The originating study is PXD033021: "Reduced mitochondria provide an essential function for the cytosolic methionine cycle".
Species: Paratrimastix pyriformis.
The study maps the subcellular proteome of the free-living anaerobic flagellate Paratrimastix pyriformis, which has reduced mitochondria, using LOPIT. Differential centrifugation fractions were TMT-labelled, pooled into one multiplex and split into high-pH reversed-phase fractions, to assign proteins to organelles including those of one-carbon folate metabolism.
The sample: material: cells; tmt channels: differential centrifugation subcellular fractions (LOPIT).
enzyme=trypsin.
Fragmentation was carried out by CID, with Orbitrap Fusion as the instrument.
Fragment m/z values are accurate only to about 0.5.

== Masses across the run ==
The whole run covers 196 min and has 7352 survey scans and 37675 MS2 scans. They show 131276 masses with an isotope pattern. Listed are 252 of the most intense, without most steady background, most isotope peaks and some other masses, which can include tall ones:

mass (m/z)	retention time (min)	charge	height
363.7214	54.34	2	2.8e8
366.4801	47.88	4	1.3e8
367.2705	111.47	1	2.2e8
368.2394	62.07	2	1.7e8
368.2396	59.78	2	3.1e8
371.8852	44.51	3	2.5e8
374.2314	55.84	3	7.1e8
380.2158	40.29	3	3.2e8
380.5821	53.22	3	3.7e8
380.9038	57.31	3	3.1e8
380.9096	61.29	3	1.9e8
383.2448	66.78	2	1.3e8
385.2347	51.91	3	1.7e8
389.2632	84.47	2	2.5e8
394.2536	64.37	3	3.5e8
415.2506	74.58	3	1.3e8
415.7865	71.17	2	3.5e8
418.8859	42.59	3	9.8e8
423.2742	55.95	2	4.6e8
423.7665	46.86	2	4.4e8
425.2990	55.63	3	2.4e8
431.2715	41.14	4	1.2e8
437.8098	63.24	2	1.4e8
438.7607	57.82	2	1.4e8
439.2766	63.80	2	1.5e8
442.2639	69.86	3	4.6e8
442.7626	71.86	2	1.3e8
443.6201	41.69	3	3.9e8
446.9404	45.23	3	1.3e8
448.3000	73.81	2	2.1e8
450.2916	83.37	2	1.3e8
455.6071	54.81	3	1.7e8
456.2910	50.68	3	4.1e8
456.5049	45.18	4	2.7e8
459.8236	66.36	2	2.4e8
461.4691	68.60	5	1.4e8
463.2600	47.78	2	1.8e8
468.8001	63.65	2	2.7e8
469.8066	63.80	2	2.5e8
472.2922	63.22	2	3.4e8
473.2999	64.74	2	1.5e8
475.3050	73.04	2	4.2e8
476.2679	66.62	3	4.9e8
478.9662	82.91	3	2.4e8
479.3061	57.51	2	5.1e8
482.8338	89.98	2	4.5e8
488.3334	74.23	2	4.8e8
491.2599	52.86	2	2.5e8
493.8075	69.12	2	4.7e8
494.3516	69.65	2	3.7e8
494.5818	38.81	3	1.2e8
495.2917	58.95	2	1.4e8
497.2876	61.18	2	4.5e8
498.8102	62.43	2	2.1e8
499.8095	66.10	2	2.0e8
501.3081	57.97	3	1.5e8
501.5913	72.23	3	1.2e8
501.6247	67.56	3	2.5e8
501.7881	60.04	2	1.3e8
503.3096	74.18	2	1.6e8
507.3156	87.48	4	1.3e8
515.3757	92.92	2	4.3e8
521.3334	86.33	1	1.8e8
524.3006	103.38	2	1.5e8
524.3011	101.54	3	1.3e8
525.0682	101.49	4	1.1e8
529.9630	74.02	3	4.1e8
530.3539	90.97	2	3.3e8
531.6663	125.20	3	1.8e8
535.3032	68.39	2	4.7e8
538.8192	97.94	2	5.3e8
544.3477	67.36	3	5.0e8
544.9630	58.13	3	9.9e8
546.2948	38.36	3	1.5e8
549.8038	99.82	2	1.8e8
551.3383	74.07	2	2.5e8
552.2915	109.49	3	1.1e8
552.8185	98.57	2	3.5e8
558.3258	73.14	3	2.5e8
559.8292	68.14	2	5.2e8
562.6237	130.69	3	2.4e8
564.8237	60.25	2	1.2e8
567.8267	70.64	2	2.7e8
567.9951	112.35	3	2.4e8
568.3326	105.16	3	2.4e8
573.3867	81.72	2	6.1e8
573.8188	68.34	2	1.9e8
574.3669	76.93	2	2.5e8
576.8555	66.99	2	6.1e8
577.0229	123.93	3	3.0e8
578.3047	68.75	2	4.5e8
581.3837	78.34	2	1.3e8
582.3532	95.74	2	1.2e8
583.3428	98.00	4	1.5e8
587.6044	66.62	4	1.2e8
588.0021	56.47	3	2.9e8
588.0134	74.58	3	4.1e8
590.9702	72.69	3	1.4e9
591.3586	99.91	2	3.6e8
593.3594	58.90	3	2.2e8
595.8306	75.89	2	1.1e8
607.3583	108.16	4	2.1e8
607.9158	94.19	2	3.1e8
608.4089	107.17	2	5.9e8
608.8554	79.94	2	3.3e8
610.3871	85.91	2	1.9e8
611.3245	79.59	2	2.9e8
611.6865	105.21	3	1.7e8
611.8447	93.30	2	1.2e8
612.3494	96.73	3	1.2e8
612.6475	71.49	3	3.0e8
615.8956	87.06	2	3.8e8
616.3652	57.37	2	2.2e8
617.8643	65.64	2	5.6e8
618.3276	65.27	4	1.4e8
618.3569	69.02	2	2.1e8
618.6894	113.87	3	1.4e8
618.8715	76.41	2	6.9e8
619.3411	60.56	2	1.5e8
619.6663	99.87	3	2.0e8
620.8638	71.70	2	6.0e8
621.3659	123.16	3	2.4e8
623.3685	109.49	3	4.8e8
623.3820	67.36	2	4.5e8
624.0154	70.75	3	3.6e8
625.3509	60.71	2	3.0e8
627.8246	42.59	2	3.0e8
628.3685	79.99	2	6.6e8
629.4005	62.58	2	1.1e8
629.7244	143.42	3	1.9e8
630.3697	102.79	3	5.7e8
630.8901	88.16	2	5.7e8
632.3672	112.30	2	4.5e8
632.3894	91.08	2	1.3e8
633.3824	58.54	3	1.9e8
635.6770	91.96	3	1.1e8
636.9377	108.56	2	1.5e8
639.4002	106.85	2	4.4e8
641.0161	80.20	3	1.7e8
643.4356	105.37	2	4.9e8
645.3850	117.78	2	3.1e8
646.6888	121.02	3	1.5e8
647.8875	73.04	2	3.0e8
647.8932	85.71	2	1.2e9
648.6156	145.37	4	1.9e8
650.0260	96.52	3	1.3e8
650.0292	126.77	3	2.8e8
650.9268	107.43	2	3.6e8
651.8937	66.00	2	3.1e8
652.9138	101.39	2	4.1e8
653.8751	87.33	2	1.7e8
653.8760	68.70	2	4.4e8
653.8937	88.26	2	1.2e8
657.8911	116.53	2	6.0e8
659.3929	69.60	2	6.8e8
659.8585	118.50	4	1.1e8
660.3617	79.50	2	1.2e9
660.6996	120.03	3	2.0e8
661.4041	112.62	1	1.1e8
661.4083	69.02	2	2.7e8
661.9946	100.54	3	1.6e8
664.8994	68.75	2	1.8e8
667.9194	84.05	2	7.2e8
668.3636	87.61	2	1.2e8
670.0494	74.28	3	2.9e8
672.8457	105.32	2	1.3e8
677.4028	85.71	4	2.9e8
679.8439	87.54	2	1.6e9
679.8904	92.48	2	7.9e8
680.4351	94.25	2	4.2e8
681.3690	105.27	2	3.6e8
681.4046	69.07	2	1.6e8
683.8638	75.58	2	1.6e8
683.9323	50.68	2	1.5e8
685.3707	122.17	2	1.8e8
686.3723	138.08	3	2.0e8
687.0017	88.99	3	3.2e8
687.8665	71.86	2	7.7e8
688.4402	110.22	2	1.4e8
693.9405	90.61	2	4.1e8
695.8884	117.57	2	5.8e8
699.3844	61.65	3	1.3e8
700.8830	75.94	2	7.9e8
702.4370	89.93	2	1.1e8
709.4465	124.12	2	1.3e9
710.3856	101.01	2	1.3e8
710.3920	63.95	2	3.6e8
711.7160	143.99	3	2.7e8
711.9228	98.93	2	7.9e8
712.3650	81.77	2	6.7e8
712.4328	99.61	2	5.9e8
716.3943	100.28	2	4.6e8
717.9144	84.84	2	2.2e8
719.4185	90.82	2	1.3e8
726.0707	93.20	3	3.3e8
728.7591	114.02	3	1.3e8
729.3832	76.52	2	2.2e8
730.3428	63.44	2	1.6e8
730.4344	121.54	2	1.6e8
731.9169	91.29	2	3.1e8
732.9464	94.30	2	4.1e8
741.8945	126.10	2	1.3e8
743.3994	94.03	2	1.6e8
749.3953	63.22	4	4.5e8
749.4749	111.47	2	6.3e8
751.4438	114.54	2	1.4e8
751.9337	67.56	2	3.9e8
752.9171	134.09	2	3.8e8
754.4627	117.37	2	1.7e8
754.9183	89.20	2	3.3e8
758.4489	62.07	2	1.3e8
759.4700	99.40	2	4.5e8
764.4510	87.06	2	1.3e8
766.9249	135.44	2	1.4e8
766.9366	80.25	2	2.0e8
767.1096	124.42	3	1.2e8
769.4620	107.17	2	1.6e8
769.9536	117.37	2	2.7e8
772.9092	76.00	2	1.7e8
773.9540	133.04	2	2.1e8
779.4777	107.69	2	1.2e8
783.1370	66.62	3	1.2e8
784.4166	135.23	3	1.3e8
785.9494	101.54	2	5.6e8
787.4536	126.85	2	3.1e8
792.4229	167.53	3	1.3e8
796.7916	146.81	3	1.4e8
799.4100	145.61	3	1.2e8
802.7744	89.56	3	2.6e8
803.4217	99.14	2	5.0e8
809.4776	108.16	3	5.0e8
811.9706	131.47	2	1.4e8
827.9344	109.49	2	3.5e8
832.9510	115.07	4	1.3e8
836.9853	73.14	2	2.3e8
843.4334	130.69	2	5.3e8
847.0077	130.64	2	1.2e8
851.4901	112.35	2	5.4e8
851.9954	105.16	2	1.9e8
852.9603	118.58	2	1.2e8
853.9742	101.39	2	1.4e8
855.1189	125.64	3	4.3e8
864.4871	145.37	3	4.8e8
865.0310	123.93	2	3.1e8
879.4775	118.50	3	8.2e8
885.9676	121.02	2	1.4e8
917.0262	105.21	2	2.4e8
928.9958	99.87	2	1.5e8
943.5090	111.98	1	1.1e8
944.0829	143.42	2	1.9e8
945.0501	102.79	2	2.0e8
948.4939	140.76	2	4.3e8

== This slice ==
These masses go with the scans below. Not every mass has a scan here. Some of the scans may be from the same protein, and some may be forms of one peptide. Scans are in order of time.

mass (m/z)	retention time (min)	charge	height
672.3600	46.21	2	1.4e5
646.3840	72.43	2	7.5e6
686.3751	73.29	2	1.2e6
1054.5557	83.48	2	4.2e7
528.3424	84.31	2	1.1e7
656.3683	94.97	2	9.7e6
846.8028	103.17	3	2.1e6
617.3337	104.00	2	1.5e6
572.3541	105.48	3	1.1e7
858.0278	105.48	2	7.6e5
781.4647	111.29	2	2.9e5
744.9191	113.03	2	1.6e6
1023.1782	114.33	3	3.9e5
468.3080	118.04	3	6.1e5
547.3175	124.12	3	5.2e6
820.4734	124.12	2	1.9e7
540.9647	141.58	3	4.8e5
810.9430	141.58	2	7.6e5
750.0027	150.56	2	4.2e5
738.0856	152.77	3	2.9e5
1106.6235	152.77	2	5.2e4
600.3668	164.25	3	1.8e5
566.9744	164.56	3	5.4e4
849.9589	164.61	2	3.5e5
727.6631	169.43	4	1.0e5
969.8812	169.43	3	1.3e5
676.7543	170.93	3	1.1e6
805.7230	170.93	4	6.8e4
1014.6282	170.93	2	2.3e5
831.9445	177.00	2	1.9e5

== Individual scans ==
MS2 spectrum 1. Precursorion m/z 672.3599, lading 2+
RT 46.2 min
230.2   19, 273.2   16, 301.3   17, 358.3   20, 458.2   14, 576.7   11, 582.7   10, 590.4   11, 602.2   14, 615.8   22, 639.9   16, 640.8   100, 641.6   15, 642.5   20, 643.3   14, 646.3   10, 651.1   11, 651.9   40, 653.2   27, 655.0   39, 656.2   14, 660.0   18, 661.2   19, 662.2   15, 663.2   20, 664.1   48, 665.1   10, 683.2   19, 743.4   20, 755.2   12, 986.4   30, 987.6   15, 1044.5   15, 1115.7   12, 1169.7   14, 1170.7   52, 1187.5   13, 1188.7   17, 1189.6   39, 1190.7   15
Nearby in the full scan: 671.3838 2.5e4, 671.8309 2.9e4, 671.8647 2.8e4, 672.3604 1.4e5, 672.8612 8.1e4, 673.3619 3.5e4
Putative peptide: [+229.1629]-AGPVEAQTADR 0.99
Source protein: Uncharacterized protein (PAPYR_7681, A0ABQ8UCF8)
Peak identities: 273.2 (a(1)+), 301.3 (b(1)+), 358.3 (b(2)+), 590.4 (y(5)+), 661.2 (y(6)+), 663.2 (precursor-H2O++), 683.2 (b(5)+), 986.4 (y(9)+), 1169.7 (b(10)+)

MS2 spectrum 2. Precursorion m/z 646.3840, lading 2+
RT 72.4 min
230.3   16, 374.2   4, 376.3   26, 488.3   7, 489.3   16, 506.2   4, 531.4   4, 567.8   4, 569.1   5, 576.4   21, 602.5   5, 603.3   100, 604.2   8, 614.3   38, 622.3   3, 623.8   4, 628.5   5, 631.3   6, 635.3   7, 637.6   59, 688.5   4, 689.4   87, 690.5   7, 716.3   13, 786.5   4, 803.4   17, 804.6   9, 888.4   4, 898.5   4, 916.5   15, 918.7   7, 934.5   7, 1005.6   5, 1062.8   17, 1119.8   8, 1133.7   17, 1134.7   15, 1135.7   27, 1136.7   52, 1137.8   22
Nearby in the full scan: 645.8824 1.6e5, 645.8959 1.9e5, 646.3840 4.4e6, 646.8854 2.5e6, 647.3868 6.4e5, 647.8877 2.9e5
Putative peptide: [+229.1629]-GSNDLSLK[+229.1629] 0.99
Source protein: Arp2/3 complex 34 kDa subunit (PAPYR_7674, A0ABQ8UEU1)
Peak identities: 374.2 (b(2)+), 376.3 (y(1)+), 488.3 (b(3)+), 489.3 (y(2)+), 576.4 (y(3)+), 603.3 (b(4)+), 604.2 (b(4)+ M+1), 637.6 (precursor-H2O++), 689.4 (y(4)+), 690.5 (y(4)+ M+1), 716.3 (b(5)+), 803.4 (b(6)+), 898.5 (b(7)-H2O+), 916.5 (b(7)+), 918.7 (y(6)+), 1005.6 (y(7)+)

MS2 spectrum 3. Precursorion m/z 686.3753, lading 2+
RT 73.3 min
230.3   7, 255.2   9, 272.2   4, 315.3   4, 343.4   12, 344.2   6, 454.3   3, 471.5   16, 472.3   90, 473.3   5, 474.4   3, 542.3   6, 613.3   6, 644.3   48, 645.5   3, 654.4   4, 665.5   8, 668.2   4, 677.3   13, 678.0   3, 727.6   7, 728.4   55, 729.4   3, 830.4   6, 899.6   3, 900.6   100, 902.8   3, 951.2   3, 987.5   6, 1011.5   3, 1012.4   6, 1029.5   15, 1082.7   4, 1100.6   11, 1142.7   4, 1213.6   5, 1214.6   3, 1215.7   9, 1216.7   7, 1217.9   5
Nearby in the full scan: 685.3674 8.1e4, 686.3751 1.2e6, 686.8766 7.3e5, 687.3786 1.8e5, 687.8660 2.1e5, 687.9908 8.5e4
Putative peptide: [+229.1629]-LQAADGDSLPR 0.99
Source protein: F-box domain-containing protein (PAPYR_3347, A0ABQ8UQM2)
Peak identities: 255.2 (y(2)-NH3+), 272.2 (y(2)+), 315.3 (a(1)+), 343.4 (b(1)+), 471.5 (b(2)+), 472.3 (y(4)+), 473.3 (y(4)+ M+1), 542.3 (b(3)+), 613.3 (b(4)+), 644.3 (y(6)+), 677.3 (precursor-H2O++), 728.4 (b(5)+), 729.4 (b(5)+ M+1), 830.4 (y(8)+), 900.6 (b(7)+), 987.5 (b(8)+), 1011.5 (y(10)-H2O+), 1012.4 (y(10)-NH3+), 1029.5 (y(10)+), 1082.7 (b(9)-H2O+), 1100.6 (b(9)+)

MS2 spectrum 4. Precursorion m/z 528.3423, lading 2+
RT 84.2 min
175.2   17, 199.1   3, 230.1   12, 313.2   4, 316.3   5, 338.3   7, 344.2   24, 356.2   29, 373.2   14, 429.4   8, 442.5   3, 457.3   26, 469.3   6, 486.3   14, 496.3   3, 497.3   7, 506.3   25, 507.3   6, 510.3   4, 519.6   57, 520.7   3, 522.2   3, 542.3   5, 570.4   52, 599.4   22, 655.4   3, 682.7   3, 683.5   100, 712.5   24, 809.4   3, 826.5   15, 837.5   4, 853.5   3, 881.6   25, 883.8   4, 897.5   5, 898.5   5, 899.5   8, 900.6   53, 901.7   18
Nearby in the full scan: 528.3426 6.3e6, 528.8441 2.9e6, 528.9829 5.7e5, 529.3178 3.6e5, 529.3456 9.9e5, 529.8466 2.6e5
Putative peptide: [+229.1629]-QVLLPTR 0.65
Source protein: C2H2-type domain-containing protein (PAPYR_10963, A0ABQ8U4T7), if the peptide is right
Peak identities: 175.2 (y(1)+), 356.2 (y(3)-NH3+), 373.2 (y(3)+), 429.4 (a(2)+), 457.3 (b(2)+), 469.3 (y(4)-NH3+), 486.3 (y(4)+), 519.6 (precursor-H2O++), 542.3 (a(3)+), 570.4 (b(3)+), 599.4 (y(5)+), 683.5 (b(4)+), 853.5 (a(6)+), 881.6 (b(6)+)

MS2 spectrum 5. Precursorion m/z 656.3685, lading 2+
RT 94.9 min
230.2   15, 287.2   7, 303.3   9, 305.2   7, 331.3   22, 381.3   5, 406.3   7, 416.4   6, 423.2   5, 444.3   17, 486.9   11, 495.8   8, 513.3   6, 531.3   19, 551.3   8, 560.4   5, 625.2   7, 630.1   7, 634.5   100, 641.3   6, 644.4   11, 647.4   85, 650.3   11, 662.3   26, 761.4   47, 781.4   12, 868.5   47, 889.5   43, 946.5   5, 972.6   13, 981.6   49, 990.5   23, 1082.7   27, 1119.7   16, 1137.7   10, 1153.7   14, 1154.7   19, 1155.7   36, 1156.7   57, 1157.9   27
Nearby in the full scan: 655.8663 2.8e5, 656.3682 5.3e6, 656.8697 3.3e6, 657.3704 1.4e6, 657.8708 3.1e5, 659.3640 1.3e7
Putative peptide: [+229.1629]-TLSMVQTFR 0.99
Source protein: Arp2/3 complex 34 kDa subunit (PAPYR_7674, A0ABQ8UEU1)
Peak identities: 303.3 (a(1)+), 305.2 (y(2)-NH3+), 331.3 (b(1)+), 406.3 (y(3)-NH3+), 416.4 (a(2)+), 423.2 (y(3)+), 444.3 (b(2)+), 513.3 (b(3)-H2O+), 531.3 (b(3)+), 551.3 (y(4)+), 644.4 (b(4)-H2O+), 647.4 (precursor-H2O++), 650.3 (y(5)+), 662.3 (b(4)+), 761.4 (b(5)+), 781.4 (y(6)+), 868.5 (y(7)+), 889.5 (b(6)+), 972.6 (b(7)-H2O+), 981.6 (y(8)+), 990.5 (b(7)+), 1119.7 (b(8)-H2O+), 1137.7 (b(8)+)

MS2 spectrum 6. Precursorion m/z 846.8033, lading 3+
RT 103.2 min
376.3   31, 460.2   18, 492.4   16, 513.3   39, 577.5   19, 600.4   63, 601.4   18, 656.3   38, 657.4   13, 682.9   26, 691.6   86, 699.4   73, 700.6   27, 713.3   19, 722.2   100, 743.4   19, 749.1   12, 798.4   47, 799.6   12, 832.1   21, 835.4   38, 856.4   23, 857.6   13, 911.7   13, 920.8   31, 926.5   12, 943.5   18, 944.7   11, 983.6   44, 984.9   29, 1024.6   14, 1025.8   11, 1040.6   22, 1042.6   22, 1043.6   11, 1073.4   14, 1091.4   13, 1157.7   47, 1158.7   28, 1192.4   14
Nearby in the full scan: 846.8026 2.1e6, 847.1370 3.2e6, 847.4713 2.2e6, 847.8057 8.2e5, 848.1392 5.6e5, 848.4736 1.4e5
Putative peptide: [+229.1629]-ETPVSLSVDGGNGLGQVVSHK[+229.1629] 0.99
Source protein: Malate dehydrogenase (PAPYR_213, A0ABQ8UWY7)
Peak identities: 376.3 (y(1)+), 460.2 (b(2)+), 492.4 (y(7)++), 513.3 (y(2)+), 577.5 (y(9)++), 600.4 (y(3)+), 601.4 (y(3)+ M+1), 656.3 (b(4)+), 657.4 (b(4)+ M+1), 691.6 (y(12)++), 699.4 (y(4)+), 722.2 (b(13)++), 743.4 (b(5)+), 749.1 (y(13)++), 798.4 (y(5)+ or y(14)++), 856.4 (b(6)+), 911.7 (b(17)-H2O++), 920.8 (b(17)++), 926.5 (y(6)+), 943.5 (b(7)+), 944.7 (b(7)+ M+1), 983.6 (y(7)+), 1024.6 (b(8)-H2O+), 1025.8 (b(8)-H2O+ M+1), 1040.6 (y(19)++), 1042.6 (b(8)+), 1043.6 (b(8)+ M+1), 1157.7 (b(9)+), 1158.7 (b(9)+ M+1)

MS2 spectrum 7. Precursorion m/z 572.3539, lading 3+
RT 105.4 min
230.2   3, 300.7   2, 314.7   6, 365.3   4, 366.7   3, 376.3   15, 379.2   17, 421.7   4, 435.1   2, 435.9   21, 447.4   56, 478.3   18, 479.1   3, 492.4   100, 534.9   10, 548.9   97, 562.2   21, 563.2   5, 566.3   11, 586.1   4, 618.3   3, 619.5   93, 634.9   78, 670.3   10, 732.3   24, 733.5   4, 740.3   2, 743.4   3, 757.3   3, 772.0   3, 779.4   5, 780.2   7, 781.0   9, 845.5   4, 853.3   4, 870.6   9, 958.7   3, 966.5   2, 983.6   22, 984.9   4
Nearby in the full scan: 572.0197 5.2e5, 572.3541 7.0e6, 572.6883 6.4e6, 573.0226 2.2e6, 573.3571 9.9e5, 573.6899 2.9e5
Putative peptide: [+229.1629]-RLEELLIGDAK[+229.1629] 0.99
Source protein: rRNA-processing protein EFG1 (PAPYR_4074, A0ABQ8URK5)
Peak identities: 314.7 (b(3)++), 366.7 (y(5)++), 376.3 (y(1)+), 379.2 (b(4)++), 435.9 (b(5)++), 447.4 (y(2)+), 492.4 (b(6)++), 548.9 (b(7)++), 562.2 (y(3)+), 563.2 (y(3)+ M+1), 566.3 (precursor-H2O+++), 619.5 (y(4)+), 634.9 (b(9)++), 670.3 (b(10)++), 732.3 (y(5)+), 733.5 (y(5)+ M+1), 740.3 (b(4)-NH3+), 757.3 (b(4)+), 845.5 (y(6)+), 870.6 (b(5)+), 958.7 (y(7)+), 983.6 (b(6)+)

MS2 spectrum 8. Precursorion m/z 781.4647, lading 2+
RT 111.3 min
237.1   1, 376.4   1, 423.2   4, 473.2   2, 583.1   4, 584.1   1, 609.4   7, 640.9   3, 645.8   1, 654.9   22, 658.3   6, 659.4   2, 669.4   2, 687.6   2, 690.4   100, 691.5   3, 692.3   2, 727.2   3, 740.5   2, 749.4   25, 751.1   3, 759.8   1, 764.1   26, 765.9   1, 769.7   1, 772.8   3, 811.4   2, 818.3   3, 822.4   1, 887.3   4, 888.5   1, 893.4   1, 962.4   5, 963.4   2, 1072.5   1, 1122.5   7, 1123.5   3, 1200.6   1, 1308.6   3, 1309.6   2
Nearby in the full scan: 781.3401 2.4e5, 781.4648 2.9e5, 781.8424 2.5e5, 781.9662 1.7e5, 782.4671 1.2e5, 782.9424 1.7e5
Putative peptide: [+229.1629]-VNLLAAPM[+15.9949]MK[+229.1629] 0.50; alternatively [+229.1629]-VNLLAAPMM[+15.9949]K[+229.1629] 0.40
These differ only in where the modification sits.
Source protein: Arp2/3 complex 34 kDa subunit (PAPYR_7674, A0ABQ8UEU1)
Peak identities (top candidate): 751.1 (y(4)+), 811.4 (b(6)+)

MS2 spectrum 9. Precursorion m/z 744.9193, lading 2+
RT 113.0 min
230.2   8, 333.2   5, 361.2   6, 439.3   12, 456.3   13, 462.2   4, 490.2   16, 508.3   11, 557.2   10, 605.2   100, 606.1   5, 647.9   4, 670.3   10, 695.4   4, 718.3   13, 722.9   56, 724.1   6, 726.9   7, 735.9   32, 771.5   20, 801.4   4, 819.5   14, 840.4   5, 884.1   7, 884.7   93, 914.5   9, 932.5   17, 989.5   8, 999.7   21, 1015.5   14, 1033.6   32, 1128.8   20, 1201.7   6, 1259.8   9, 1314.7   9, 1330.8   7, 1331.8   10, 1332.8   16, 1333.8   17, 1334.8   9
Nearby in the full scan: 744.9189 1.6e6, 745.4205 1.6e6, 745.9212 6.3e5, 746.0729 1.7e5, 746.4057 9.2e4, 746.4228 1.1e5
Putative peptide: [+229.1629]-MEDITLTPALR 0.99
Source protein: Uncharacterized protein (PAPYR_10539, A0ABQ8U5Q3)
Peak identities: 333.2 (a(1)+), 361.2 (b(1)+), 439.3 (y(4)-NH3+), 456.3 (y(4)+), 462.2 (a(2)+), 490.2 (b(2)+), 557.2 (y(5)+), 605.2 (b(3)+), 606.1 (b(3)+ M+1), 670.3 (y(6)+), 718.3 (b(4)+), 735.9 (precursor-H2O++), 771.5 (y(7)+), 801.4 (b(5)-H2O+), 819.5 (b(5)+), 884.7 (y(8)+), 914.5 (b(6)-H2O+), 932.5 (b(6)+), 999.7 (y(9)+), 1015.5 (b(7)-H2O+), 1033.6 (b(7)+), 1128.8 (y(10)+), 1201.7 (b(9)+), 1314.7 (b(10)+)

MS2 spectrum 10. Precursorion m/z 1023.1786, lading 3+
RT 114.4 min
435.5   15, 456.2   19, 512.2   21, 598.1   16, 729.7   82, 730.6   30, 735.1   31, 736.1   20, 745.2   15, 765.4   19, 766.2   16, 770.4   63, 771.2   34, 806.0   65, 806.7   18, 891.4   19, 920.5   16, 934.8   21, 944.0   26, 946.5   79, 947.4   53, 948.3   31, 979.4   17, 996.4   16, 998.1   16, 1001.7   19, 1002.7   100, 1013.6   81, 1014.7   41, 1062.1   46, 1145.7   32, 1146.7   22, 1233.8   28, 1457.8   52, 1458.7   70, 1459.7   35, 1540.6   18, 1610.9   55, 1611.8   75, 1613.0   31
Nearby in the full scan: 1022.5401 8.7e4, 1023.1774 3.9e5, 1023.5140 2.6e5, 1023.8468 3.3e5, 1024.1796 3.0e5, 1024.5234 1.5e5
Putative peptide: [+229.1629]-AQEADPTAPSAEAAAPGASGAAPVEADFLR 0.60
Source protein: Nascent polypeptide-associated complex subunit alpha, muscle-specific form-like (PAPYR_319, A0ABQ8UY79), if the peptide is right
Peak identities: 435.5 (y(3)+), 729.7 (y(15)++), 765.4 (y(16)++), 770.4 (b(14)++), 806.0 (b(15)++), 891.4 (y(19)-H2O++), 946.5 (y(8)+), 947.4 (y(8)+ M+1), 979.4 (y(21)++), 1013.6 (b(8)+), 1014.7 (b(8)+ M+1), 1145.7 (y(11)+), 1146.7 (y(11)+ M+1), 1457.8 (y(15)+), 1610.9 (b(15)+)

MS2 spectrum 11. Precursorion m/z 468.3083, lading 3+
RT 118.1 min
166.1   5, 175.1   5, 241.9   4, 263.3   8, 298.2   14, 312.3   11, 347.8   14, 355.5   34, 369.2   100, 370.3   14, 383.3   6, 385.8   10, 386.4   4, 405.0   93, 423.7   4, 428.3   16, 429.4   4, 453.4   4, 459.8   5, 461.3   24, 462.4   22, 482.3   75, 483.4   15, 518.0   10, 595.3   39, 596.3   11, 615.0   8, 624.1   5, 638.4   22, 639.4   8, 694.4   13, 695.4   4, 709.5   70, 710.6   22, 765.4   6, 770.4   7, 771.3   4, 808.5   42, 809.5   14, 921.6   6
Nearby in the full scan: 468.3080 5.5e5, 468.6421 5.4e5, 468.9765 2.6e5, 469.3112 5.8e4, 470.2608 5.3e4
Putative peptide: [+229.1629]-VVPLAVLLGHR 0.99
Source protein: Glucokinase regulatory protein (PAPYR_9112, A0ABQ8UCW1)
Peak identities: 175.1 (y(1)+), 241.9 (y(4)++), 263.3 (b(3)++), 298.2 (y(5)++), 312.3 (y(2)+), 347.8 (y(6)++), 355.5 (b(5)++), 369.2 (y(3)+), 370.3 (y(3)+ M+1), 383.3 (y(7)++), 405.0 (b(6)++), 428.3 (b(2)+), 429.4 (b(2)+ M+1), 461.3 (b(7)++), 482.3 (y(4)+), 483.4 (y(4)+ M+1), 518.0 (b(8)++), 595.3 (y(5)+), 596.3 (y(5)+ M+1), 615.0 (b(10)++), 638.4 (b(4)+), 639.4 (b(4)+ M+1), 694.4 (y(6)+), 695.4 (y(6)+ M+1), 709.5 (b(5)+), 710.6 (b(5)+ M+1), 765.4 (y(7)+), 808.5 (b(6)+), 809.5 (b(6)+ M+1), 921.6 (b(7)+)

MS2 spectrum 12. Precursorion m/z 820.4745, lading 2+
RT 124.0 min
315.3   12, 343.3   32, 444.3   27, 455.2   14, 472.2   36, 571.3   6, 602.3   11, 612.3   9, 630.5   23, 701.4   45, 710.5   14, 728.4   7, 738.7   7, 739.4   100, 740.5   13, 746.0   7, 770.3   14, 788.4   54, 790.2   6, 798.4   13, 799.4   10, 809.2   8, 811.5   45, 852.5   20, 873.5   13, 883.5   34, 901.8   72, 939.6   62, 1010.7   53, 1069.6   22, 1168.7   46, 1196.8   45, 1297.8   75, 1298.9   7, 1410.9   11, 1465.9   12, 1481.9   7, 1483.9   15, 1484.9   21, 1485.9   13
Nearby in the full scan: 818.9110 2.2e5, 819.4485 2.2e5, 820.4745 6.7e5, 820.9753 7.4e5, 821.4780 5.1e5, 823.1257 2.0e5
Putative peptide: [+229.1629]-LTWASLPAVPAER 0.99
Source protein: Arp2/3 complex 34 kDa subunit (PAPYR_7674, A0ABQ8UEU1)
Peak identities: 315.3 (a(1)+), 343.3 (b(1)+), 444.3 (b(2)+), 455.2 (y(4)-NH3+), 472.2 (y(4)+), 571.3 (y(5)+), 602.3 (a(3)+), 612.3 (b(3)-H2O+), 630.5 (b(3)+), 701.4 (b(4)+), 739.4 (y(7)+), 740.5 (y(7)+ M+1), 770.3 (b(5)-H2O+), 788.4 (b(5)+), 811.5 (precursor-H2O++), 852.5 (y(8)+), 873.5 (a(6)+), 883.5 (b(6)-H2O+), 901.8 (b(6)+), 939.6 (y(9)+), 1010.7 (y(10)+), 1069.6 (b(8)+), 1168.7 (b(9)+), 1196.8 (y(11)+), 1297.8 (y(12)+), 1298.9 (y(12)+ M+1), 1465.9 (b(12)+)

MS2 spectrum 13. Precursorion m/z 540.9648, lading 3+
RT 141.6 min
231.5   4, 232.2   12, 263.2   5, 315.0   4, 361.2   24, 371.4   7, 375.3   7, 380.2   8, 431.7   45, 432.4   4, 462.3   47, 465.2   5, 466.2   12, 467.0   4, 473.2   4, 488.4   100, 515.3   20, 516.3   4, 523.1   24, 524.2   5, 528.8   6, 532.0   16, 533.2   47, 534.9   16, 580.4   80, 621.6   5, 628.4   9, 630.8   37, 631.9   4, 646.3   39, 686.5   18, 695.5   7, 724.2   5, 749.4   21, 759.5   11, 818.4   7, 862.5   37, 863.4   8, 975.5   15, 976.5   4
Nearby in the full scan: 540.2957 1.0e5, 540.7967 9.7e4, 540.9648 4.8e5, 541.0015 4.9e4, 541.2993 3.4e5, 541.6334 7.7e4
Putative peptide: [+229.1629]-DFADAILIATEGR 0.99
Source protein: Vacuolar protein 8 (PAPYR_12040, A0ABQ8U4Y8)
Peak identities: 231.5 (y(4)++), 232.2 (y(2)+), 361.2 (y(3)+), 380.2 (y(7)++), 431.7 (b(6)++), 462.3 (y(4)+), 488.4 (b(7)++), 515.3 (y(5)-H2O+), 533.2 (y(5)+), 534.9 (precursor-H2O+++), 580.4 (b(9)++), 628.4 (y(6)-H2O+), 630.8 (b(10)++), 646.3 (y(6)+), 686.5 (b(11)-H2O++), 695.5 (b(11)++), 749.4 (b(5)+), 759.5 (y(7)+), 862.5 (b(6)+), 863.4 (b(6)+ M+1), 975.5 (b(7)+), 976.5 (b(7)+ M+1)

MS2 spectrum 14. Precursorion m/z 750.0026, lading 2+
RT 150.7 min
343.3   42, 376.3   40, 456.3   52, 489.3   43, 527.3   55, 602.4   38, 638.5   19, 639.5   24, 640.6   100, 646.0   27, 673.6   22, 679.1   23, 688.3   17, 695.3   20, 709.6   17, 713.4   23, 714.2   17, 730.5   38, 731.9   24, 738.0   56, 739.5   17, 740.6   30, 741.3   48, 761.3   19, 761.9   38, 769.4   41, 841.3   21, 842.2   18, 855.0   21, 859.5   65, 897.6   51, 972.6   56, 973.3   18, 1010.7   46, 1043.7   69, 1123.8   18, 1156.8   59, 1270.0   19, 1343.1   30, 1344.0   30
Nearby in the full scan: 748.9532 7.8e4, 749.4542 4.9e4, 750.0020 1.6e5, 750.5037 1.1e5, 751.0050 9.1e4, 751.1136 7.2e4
Putative peptide: [+229.1629]-LLAIEQLLK[+229.1629] 0.99
Source protein: Alpha-trehalose-phosphate synthase (PAPYR_9110, A0ABQ8UDF5)
Peak identities: 343.3 (b(1)+), 376.3 (y(1)+), 456.3 (b(2)+), 489.3 (y(2)+), 527.3 (b(3)+), 602.4 (y(3)+), 640.6 (b(4)+), 713.4 (y(4)-NH3+), 730.5 (y(4)+), 741.3 (precursor-H2O++), 769.4 (b(5)+), 859.5 (y(5)+), 897.6 (b(6)+), 972.6 (y(6)+), 1010.7 (b(7)+), 1043.7 (y(7)+), 1123.8 (b(8)+), 1156.8 (y(8)+)

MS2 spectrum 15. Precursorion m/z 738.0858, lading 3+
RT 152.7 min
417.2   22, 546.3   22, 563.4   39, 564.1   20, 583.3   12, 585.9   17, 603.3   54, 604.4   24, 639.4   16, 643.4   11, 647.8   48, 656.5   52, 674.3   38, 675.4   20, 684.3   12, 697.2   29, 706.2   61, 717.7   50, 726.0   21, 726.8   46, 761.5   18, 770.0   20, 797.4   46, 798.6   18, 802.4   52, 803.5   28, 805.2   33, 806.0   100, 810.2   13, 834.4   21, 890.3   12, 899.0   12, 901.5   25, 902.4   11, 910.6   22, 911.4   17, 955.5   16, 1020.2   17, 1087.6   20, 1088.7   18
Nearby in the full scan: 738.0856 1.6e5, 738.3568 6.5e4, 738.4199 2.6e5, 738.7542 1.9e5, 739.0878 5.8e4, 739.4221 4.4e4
Putative peptide: [+229.1629]-IVLEILNTGEVQAGELER 0.99
Source protein: Ribosome maturation protein SBDS (PAPYR_10528, A0ABQ8U9J8)
Peak identities: 417.2 (y(3)+), 546.3 (y(4)+), 585.9 (y(11)-H2O++), 603.3 (y(5)+), 604.4 (y(5)+ M+1), 656.5 (b(10)++), 674.3 (y(6)+), 675.4 (y(6)+ M+1), 684.3 (b(4)+), 706.2 (b(11)++), 770.0 (b(12)++), 797.4 (b(5)+), 802.4 (y(7)+), 803.5 (y(7)+ M+1), 834.4 (b(14)++), 901.5 (y(8)+), 902.4 (y(8)+ M+1), 910.6 (b(6)+), 1087.6 (y(10)+)

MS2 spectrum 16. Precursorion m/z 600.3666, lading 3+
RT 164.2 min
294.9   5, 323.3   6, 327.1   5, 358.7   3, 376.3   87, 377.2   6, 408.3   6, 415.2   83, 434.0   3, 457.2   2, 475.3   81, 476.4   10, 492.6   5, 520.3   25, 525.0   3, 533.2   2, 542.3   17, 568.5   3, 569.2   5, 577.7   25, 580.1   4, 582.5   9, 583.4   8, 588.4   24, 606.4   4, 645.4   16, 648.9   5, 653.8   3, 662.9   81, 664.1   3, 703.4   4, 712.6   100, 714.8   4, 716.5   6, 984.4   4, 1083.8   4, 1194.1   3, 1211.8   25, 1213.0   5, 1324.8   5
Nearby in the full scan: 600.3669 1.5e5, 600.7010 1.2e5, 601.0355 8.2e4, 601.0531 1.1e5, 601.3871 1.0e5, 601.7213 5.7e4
Putative peptide: TNGVGLLETVVAGLVK[+229.1629] 0.99
Source protein: Malate dehydrogenase (PAPYR_213, A0ABQ8UWY7)
Peak identities: 294.9 (y(3)++), 323.3 (y(4)++), 358.7 (y(5)++), 376.3 (y(1)+), 377.2 (y(1)+ M+1), 408.3 (y(6)++), 457.2 (y(2)-H2O+), 475.3 (y(2)+), 476.4 (y(2)+ M+1), 542.3 (b(6)+), 577.7 (b(12)++), 588.4 (y(3)+), 606.4 (b(13)++), 645.4 (y(4)+), 653.8 (b(14)-H2O++), 662.9 (b(14)++), 703.4 (b(15)-H2O++), 712.6 (b(15)++), 716.5 (y(5)+), 984.4 (b(10)+), 1211.8 (b(13)+), 1213.0 (b(13)+ M+1), 1324.8 (b(14)+)

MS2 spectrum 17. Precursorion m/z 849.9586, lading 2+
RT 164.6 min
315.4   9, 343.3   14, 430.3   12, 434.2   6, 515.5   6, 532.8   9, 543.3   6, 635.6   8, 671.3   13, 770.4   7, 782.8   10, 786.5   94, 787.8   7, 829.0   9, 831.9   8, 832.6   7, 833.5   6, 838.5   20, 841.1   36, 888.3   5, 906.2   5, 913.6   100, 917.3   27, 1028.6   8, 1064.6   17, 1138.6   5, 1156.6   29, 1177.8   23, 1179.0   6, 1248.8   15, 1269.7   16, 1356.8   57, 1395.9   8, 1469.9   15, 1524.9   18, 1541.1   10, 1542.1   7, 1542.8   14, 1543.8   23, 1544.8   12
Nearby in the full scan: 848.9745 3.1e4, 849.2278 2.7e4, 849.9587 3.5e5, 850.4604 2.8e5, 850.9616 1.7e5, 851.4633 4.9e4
Putative peptide: [+229.1629]-LSIQDMFLAFER 0.99
Source protein: Glucokinase regulatory protein (PAPYR_9112, A0ABQ8UCW1)
Peak identities: 315.4 (a(1)+), 343.3 (b(1)+), 430.3 (b(2)+), 434.2 (y(3)-NH3+), 515.5 (a(3)+), 543.3 (b(3)+), 635.6 (y(10)++), 671.3 (b(4)+), 786.5 (b(5)+), 841.1 (precursor-H2O++), 913.6 (y(7)+), 1028.6 (y(8)+), 1064.6 (b(7)+), 1138.6 (y(9)-H2O+), 1156.6 (y(9)+), 1177.8 (b(8)+), 1179.0 (b(8)+ M+1), 1248.8 (b(9)+), 1269.7 (y(10)+), 1356.8 (y(11)+), 1395.9 (b(10)+), 1524.9 (b(11)+)

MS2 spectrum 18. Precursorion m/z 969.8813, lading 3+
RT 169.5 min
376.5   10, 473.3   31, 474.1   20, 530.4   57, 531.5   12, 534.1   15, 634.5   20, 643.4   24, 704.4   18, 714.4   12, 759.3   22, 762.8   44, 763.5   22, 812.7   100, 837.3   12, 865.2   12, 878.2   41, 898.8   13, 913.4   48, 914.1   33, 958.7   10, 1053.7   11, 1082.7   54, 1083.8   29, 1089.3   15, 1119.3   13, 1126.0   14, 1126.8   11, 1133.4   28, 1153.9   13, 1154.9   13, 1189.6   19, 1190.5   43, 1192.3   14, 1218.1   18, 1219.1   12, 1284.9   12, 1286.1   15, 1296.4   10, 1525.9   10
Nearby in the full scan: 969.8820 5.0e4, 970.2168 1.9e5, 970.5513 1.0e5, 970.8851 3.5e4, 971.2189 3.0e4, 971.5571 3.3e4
Putative peptide: [+229.1629]-ALEADPAVAEASAVVMAPLSAAIGPK[+229.1629] 0.90
Source protein: Vacuolar protein 8 (PAPYR_12040, A0ABQ8U4Y8)
Peak identities: 376.5 (y(1)+), 473.3 (y(2)+), 530.4 (y(3)+), 531.5 (y(3)+ M+1), 643.4 (y(4)+), 704.4 (b(13)-H2O++), 714.4 (y(5)+), 762.8 (b(14)++), 812.7 (b(15)++), 878.2 (b(16)++), 913.4 (b(17)++), 1082.7 (y(9)+), 1083.8 (y(9)+ M+1), 1133.4 (b(22)++), 1153.9 (y(10)+), 1189.6 (b(23)++), 1218.1 (b(24)++), 1284.9 (y(11)+)

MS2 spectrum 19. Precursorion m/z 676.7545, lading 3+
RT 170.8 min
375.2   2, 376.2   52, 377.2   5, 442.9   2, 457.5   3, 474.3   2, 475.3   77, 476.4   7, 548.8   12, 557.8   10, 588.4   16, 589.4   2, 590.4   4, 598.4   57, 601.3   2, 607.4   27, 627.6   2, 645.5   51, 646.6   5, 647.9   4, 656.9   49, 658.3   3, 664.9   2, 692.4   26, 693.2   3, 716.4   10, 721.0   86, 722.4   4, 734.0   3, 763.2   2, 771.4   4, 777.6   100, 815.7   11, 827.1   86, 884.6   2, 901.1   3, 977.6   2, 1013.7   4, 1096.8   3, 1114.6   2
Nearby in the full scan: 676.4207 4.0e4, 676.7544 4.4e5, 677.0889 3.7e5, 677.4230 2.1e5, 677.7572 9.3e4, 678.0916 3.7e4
Compared with scan 16, the neutral mass is about 229.16 Da heavier. Shared peaks include scan 16's y(1)+, y(2)+, y(3)+, y(4)+ and y(5)+. Shifted by that mass, divided by the ion's charge: that scan's b(6)+ to 771.4, b(12)++ to 692.4, b(13)++ to 721.0, b(14)++ to 777.6, b(15)++ to 827.1.
Putative peptide: [+229.1629]-TNGVGLLETVVAGLVK[+229.1629] 0.99
Source protein: Malate dehydrogenase (PAPYR_213, A0ABQ8UWY7)
Peak identities: 376.2 (y(1)+), 377.2 (y(1)+ M+1), 474.3 (a(3)+), 475.3 (y(2)+), 476.4 (y(2)+ M+1), 548.8 (b(9)-H2O++), 557.8 (b(9)++), 588.4 (y(3)+), 589.4 (y(3)+ M+1), 598.4 (b(10)-H2O++), 601.3 (b(4)+), 607.4 (b(10)++), 645.5 (y(4)+), 646.6 (y(4)+ M+1), 647.9 (b(11)-H2O++), 656.9 (b(11)++), 658.3 (b(5)+), 692.4 (b(12)++), 716.4 (y(5)+), 721.0 (b(13)++), 771.4 (b(6)+), 777.6 (b(14)++), 815.7 (y(6)+), 827.1 (b(15)++), 884.6 (b(7)+), 1013.7 (b(8)+), 1114.6 (b(9)+)

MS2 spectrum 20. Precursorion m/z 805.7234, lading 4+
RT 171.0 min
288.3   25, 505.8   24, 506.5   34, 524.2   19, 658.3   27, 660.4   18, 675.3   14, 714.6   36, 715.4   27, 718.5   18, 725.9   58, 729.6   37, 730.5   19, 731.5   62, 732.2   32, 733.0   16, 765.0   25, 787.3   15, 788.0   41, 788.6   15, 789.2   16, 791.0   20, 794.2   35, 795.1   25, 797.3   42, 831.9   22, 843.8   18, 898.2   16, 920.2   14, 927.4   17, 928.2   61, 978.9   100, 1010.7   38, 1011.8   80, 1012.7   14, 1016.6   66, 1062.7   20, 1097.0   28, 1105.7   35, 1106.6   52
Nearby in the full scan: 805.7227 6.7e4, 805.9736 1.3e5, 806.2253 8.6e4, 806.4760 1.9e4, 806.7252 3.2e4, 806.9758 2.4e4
Putative peptide: [+229.1629]-AGVVAPLVGLLTAHPDLPATSPALAEQLLR 0.90
Source protein: a variant or close relative of Vacuolar protein 8 (PAPYR_12040, A0ABQ8U4Y8)
Peak identities: 288.3 (y(2)+), 505.8 (y(9)++), 658.3 (y(5)+), 729.6 (y(6)+), 730.5 (y(6)+ M+1), 765.0 (b(14)++), 927.4 (b(17)++), 1010.7 (y(9)+), 1011.8 (b(19)++), 1097.0 (b(21)-H2O++), 1105.7 (b(21)++), 1106.6 (b(10)+)

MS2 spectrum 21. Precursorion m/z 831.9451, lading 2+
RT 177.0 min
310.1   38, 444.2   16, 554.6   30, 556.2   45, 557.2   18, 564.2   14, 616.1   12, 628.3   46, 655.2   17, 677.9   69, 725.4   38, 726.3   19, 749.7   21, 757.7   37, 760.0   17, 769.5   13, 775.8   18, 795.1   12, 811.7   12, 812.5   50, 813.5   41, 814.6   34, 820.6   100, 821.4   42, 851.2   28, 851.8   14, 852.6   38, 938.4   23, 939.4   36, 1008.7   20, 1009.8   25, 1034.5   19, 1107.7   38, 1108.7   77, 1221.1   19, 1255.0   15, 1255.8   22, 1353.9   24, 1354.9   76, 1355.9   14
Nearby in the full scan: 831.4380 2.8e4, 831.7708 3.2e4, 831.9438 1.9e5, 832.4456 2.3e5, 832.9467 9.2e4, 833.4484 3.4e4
Putative peptide: not identified

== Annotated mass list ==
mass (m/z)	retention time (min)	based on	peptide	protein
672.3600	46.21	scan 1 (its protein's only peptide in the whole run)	[+229.1629]-AGPVEAQTADR	Uncharacterized protein (A0ABQ8UCF8) (rests on one peptide)
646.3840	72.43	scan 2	[+229.1629]-GSNDLSLK[+229.1629]	Arp2/3 complex 34 kDa subunit (A0ABQ8UEU1)
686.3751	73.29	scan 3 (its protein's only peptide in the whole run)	[+229.1629]-LQAADGDSLPR	F-box domain-containing protein (A0ABQ8UQM2) (rests on one peptide)
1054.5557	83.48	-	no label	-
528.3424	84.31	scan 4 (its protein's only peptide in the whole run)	[+229.1629]-QVLLPTR (uncertain)	C2H2-type domain-containing protein (A0ABQ8U4T7), if the peptide is right (rests on one peptide)
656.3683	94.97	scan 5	[+229.1629]-TLSMVQTFR	Arp2/3 complex 34 kDa subunit (A0ABQ8UEU1)
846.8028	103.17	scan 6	[+229.1629]-ETPVSLSVDGGNGLGQVVSHK[+229.1629]	Malate dehydrogenase (A0ABQ8UWY7)
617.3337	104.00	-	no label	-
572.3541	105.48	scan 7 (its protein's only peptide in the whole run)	[+229.1629]-RLEELLIGDAK[+229.1629]	rRNA-processing protein EFG1 (A0ABQ8URK5) (rests on one peptide)
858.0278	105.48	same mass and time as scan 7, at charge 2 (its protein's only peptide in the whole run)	[+229.1629]-RLEELLIGDAK[+229.1629]	rRNA-processing protein EFG1 (A0ABQ8URK5) (rests on one peptide)
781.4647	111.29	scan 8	[+229.1629]-VNLLAAPM[+15.9949]MK[+229.1629] (site uncertain)	Arp2/3 complex 34 kDa subunit (A0ABQ8UEU1)
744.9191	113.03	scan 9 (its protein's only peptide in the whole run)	[+229.1629]-MEDITLTPALR	Uncharacterized protein (A0ABQ8U5Q3) (rests on one peptide)
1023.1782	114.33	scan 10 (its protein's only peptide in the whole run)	[+229.1629]-AQEADPTAPSAEAAAPGASGAAPVEADFLR (uncertain)	Nascent polypeptide-associated complex subunit alpha, muscle-specific form-like (A0ABQ8UY79), if the peptide is right (rests on one peptide)
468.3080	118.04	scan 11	[+229.1629]-VVPLAVLLGHR	Glucokinase regulatory protein (A0ABQ8UCW1)
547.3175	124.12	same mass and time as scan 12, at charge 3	[+229.1629]-LTWASLPAVPAER	Arp2/3 complex 34 kDa subunit (A0ABQ8UEU1)
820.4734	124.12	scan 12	[+229.1629]-LTWASLPAVPAER	Arp2/3 complex 34 kDa subunit (A0ABQ8UEU1)
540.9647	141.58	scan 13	[+229.1629]-DFADAILIATEGR	Vacuolar protein 8 (A0ABQ8U4Y8)
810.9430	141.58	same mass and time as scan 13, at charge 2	[+229.1629]-DFADAILIATEGR	Vacuolar protein 8 (A0ABQ8U4Y8)
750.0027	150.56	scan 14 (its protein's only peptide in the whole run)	[+229.1629]-LLAIEQLLK[+229.1629]	Alpha-trehalose-phosphate synthase (A0ABQ8UDF5) (rests on one peptide)
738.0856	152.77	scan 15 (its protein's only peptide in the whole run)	[+229.1629]-IVLEILNTGEVQAGELER	Ribosome maturation protein SBDS (A0ABQ8U9J8) (rests on one peptide)
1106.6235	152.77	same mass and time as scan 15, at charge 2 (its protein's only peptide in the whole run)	[+229.1629]-IVLEILNTGEVQAGELER	Ribosome maturation protein SBDS (A0ABQ8U9J8) (rests on one peptide)
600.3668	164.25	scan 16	TNGVGLLETVVAGLVK[+229.1629]	Malate dehydrogenase (A0ABQ8UWY7)
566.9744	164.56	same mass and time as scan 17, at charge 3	[+229.1629]-LSIQDMFLAFER	Glucokinase regulatory protein (A0ABQ8UCW1)
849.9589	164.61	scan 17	[+229.1629]-LSIQDMFLAFER	Glucokinase regulatory protein (A0ABQ8UCW1)
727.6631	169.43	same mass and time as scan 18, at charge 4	[+229.1629]-ALEADPAVAEASAVVMAPLSAAIGPK[+229.1629]	Vacuolar protein 8 (A0ABQ8U4Y8)
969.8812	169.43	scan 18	[+229.1629]-ALEADPAVAEASAVVMAPLSAAIGPK[+229.1629]	Vacuolar protein 8 (A0ABQ8U4Y8)
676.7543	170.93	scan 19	[+229.1629]-TNGVGLLETVVAGLVK[+229.1629]	Malate dehydrogenase (A0ABQ8UWY7)
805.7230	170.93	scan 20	[+229.1629]-AGVVAPLVGLLTAHPDLPATSPALAEQLLR	a variant or close relative of Vacuolar protein 8 (A0ABQ8U4Y8)
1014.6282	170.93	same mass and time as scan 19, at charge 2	[+229.1629]-TNGVGLLETVVAGLVK[+229.1629]	Malate dehydrogenase (A0ABQ8UWY7)
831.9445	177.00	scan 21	no label	-

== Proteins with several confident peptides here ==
- Scans 2, 5, 8 and 12: 4 peptides of Arp2/3 complex 34 kDa subunit (PAPYR_7674, A0ABQ8UEU1). These scans cover residues 49-69, 81-90 and 206-214 of its 267 residues.
- Scans 6, 16 and 19: 2 peptides of Malate dehydrogenase (PAPYR_213, A0ABQ8UWY7). These scans cover residues 790-810 and 1044-1059 of its 1080 residues.
- Scans 11 and 17: 2 peptides of Glucokinase regulatory protein (PAPYR_9112, A0ABQ8UCW1). These scans cover residues 391-402 and 702-712 of its 744 residues.
- Scans 13, 18 and 20: 3 peptides of Vacuolar protein 8 (PAPYR_12040, A0ABQ8U4Y8) or of its close relatives.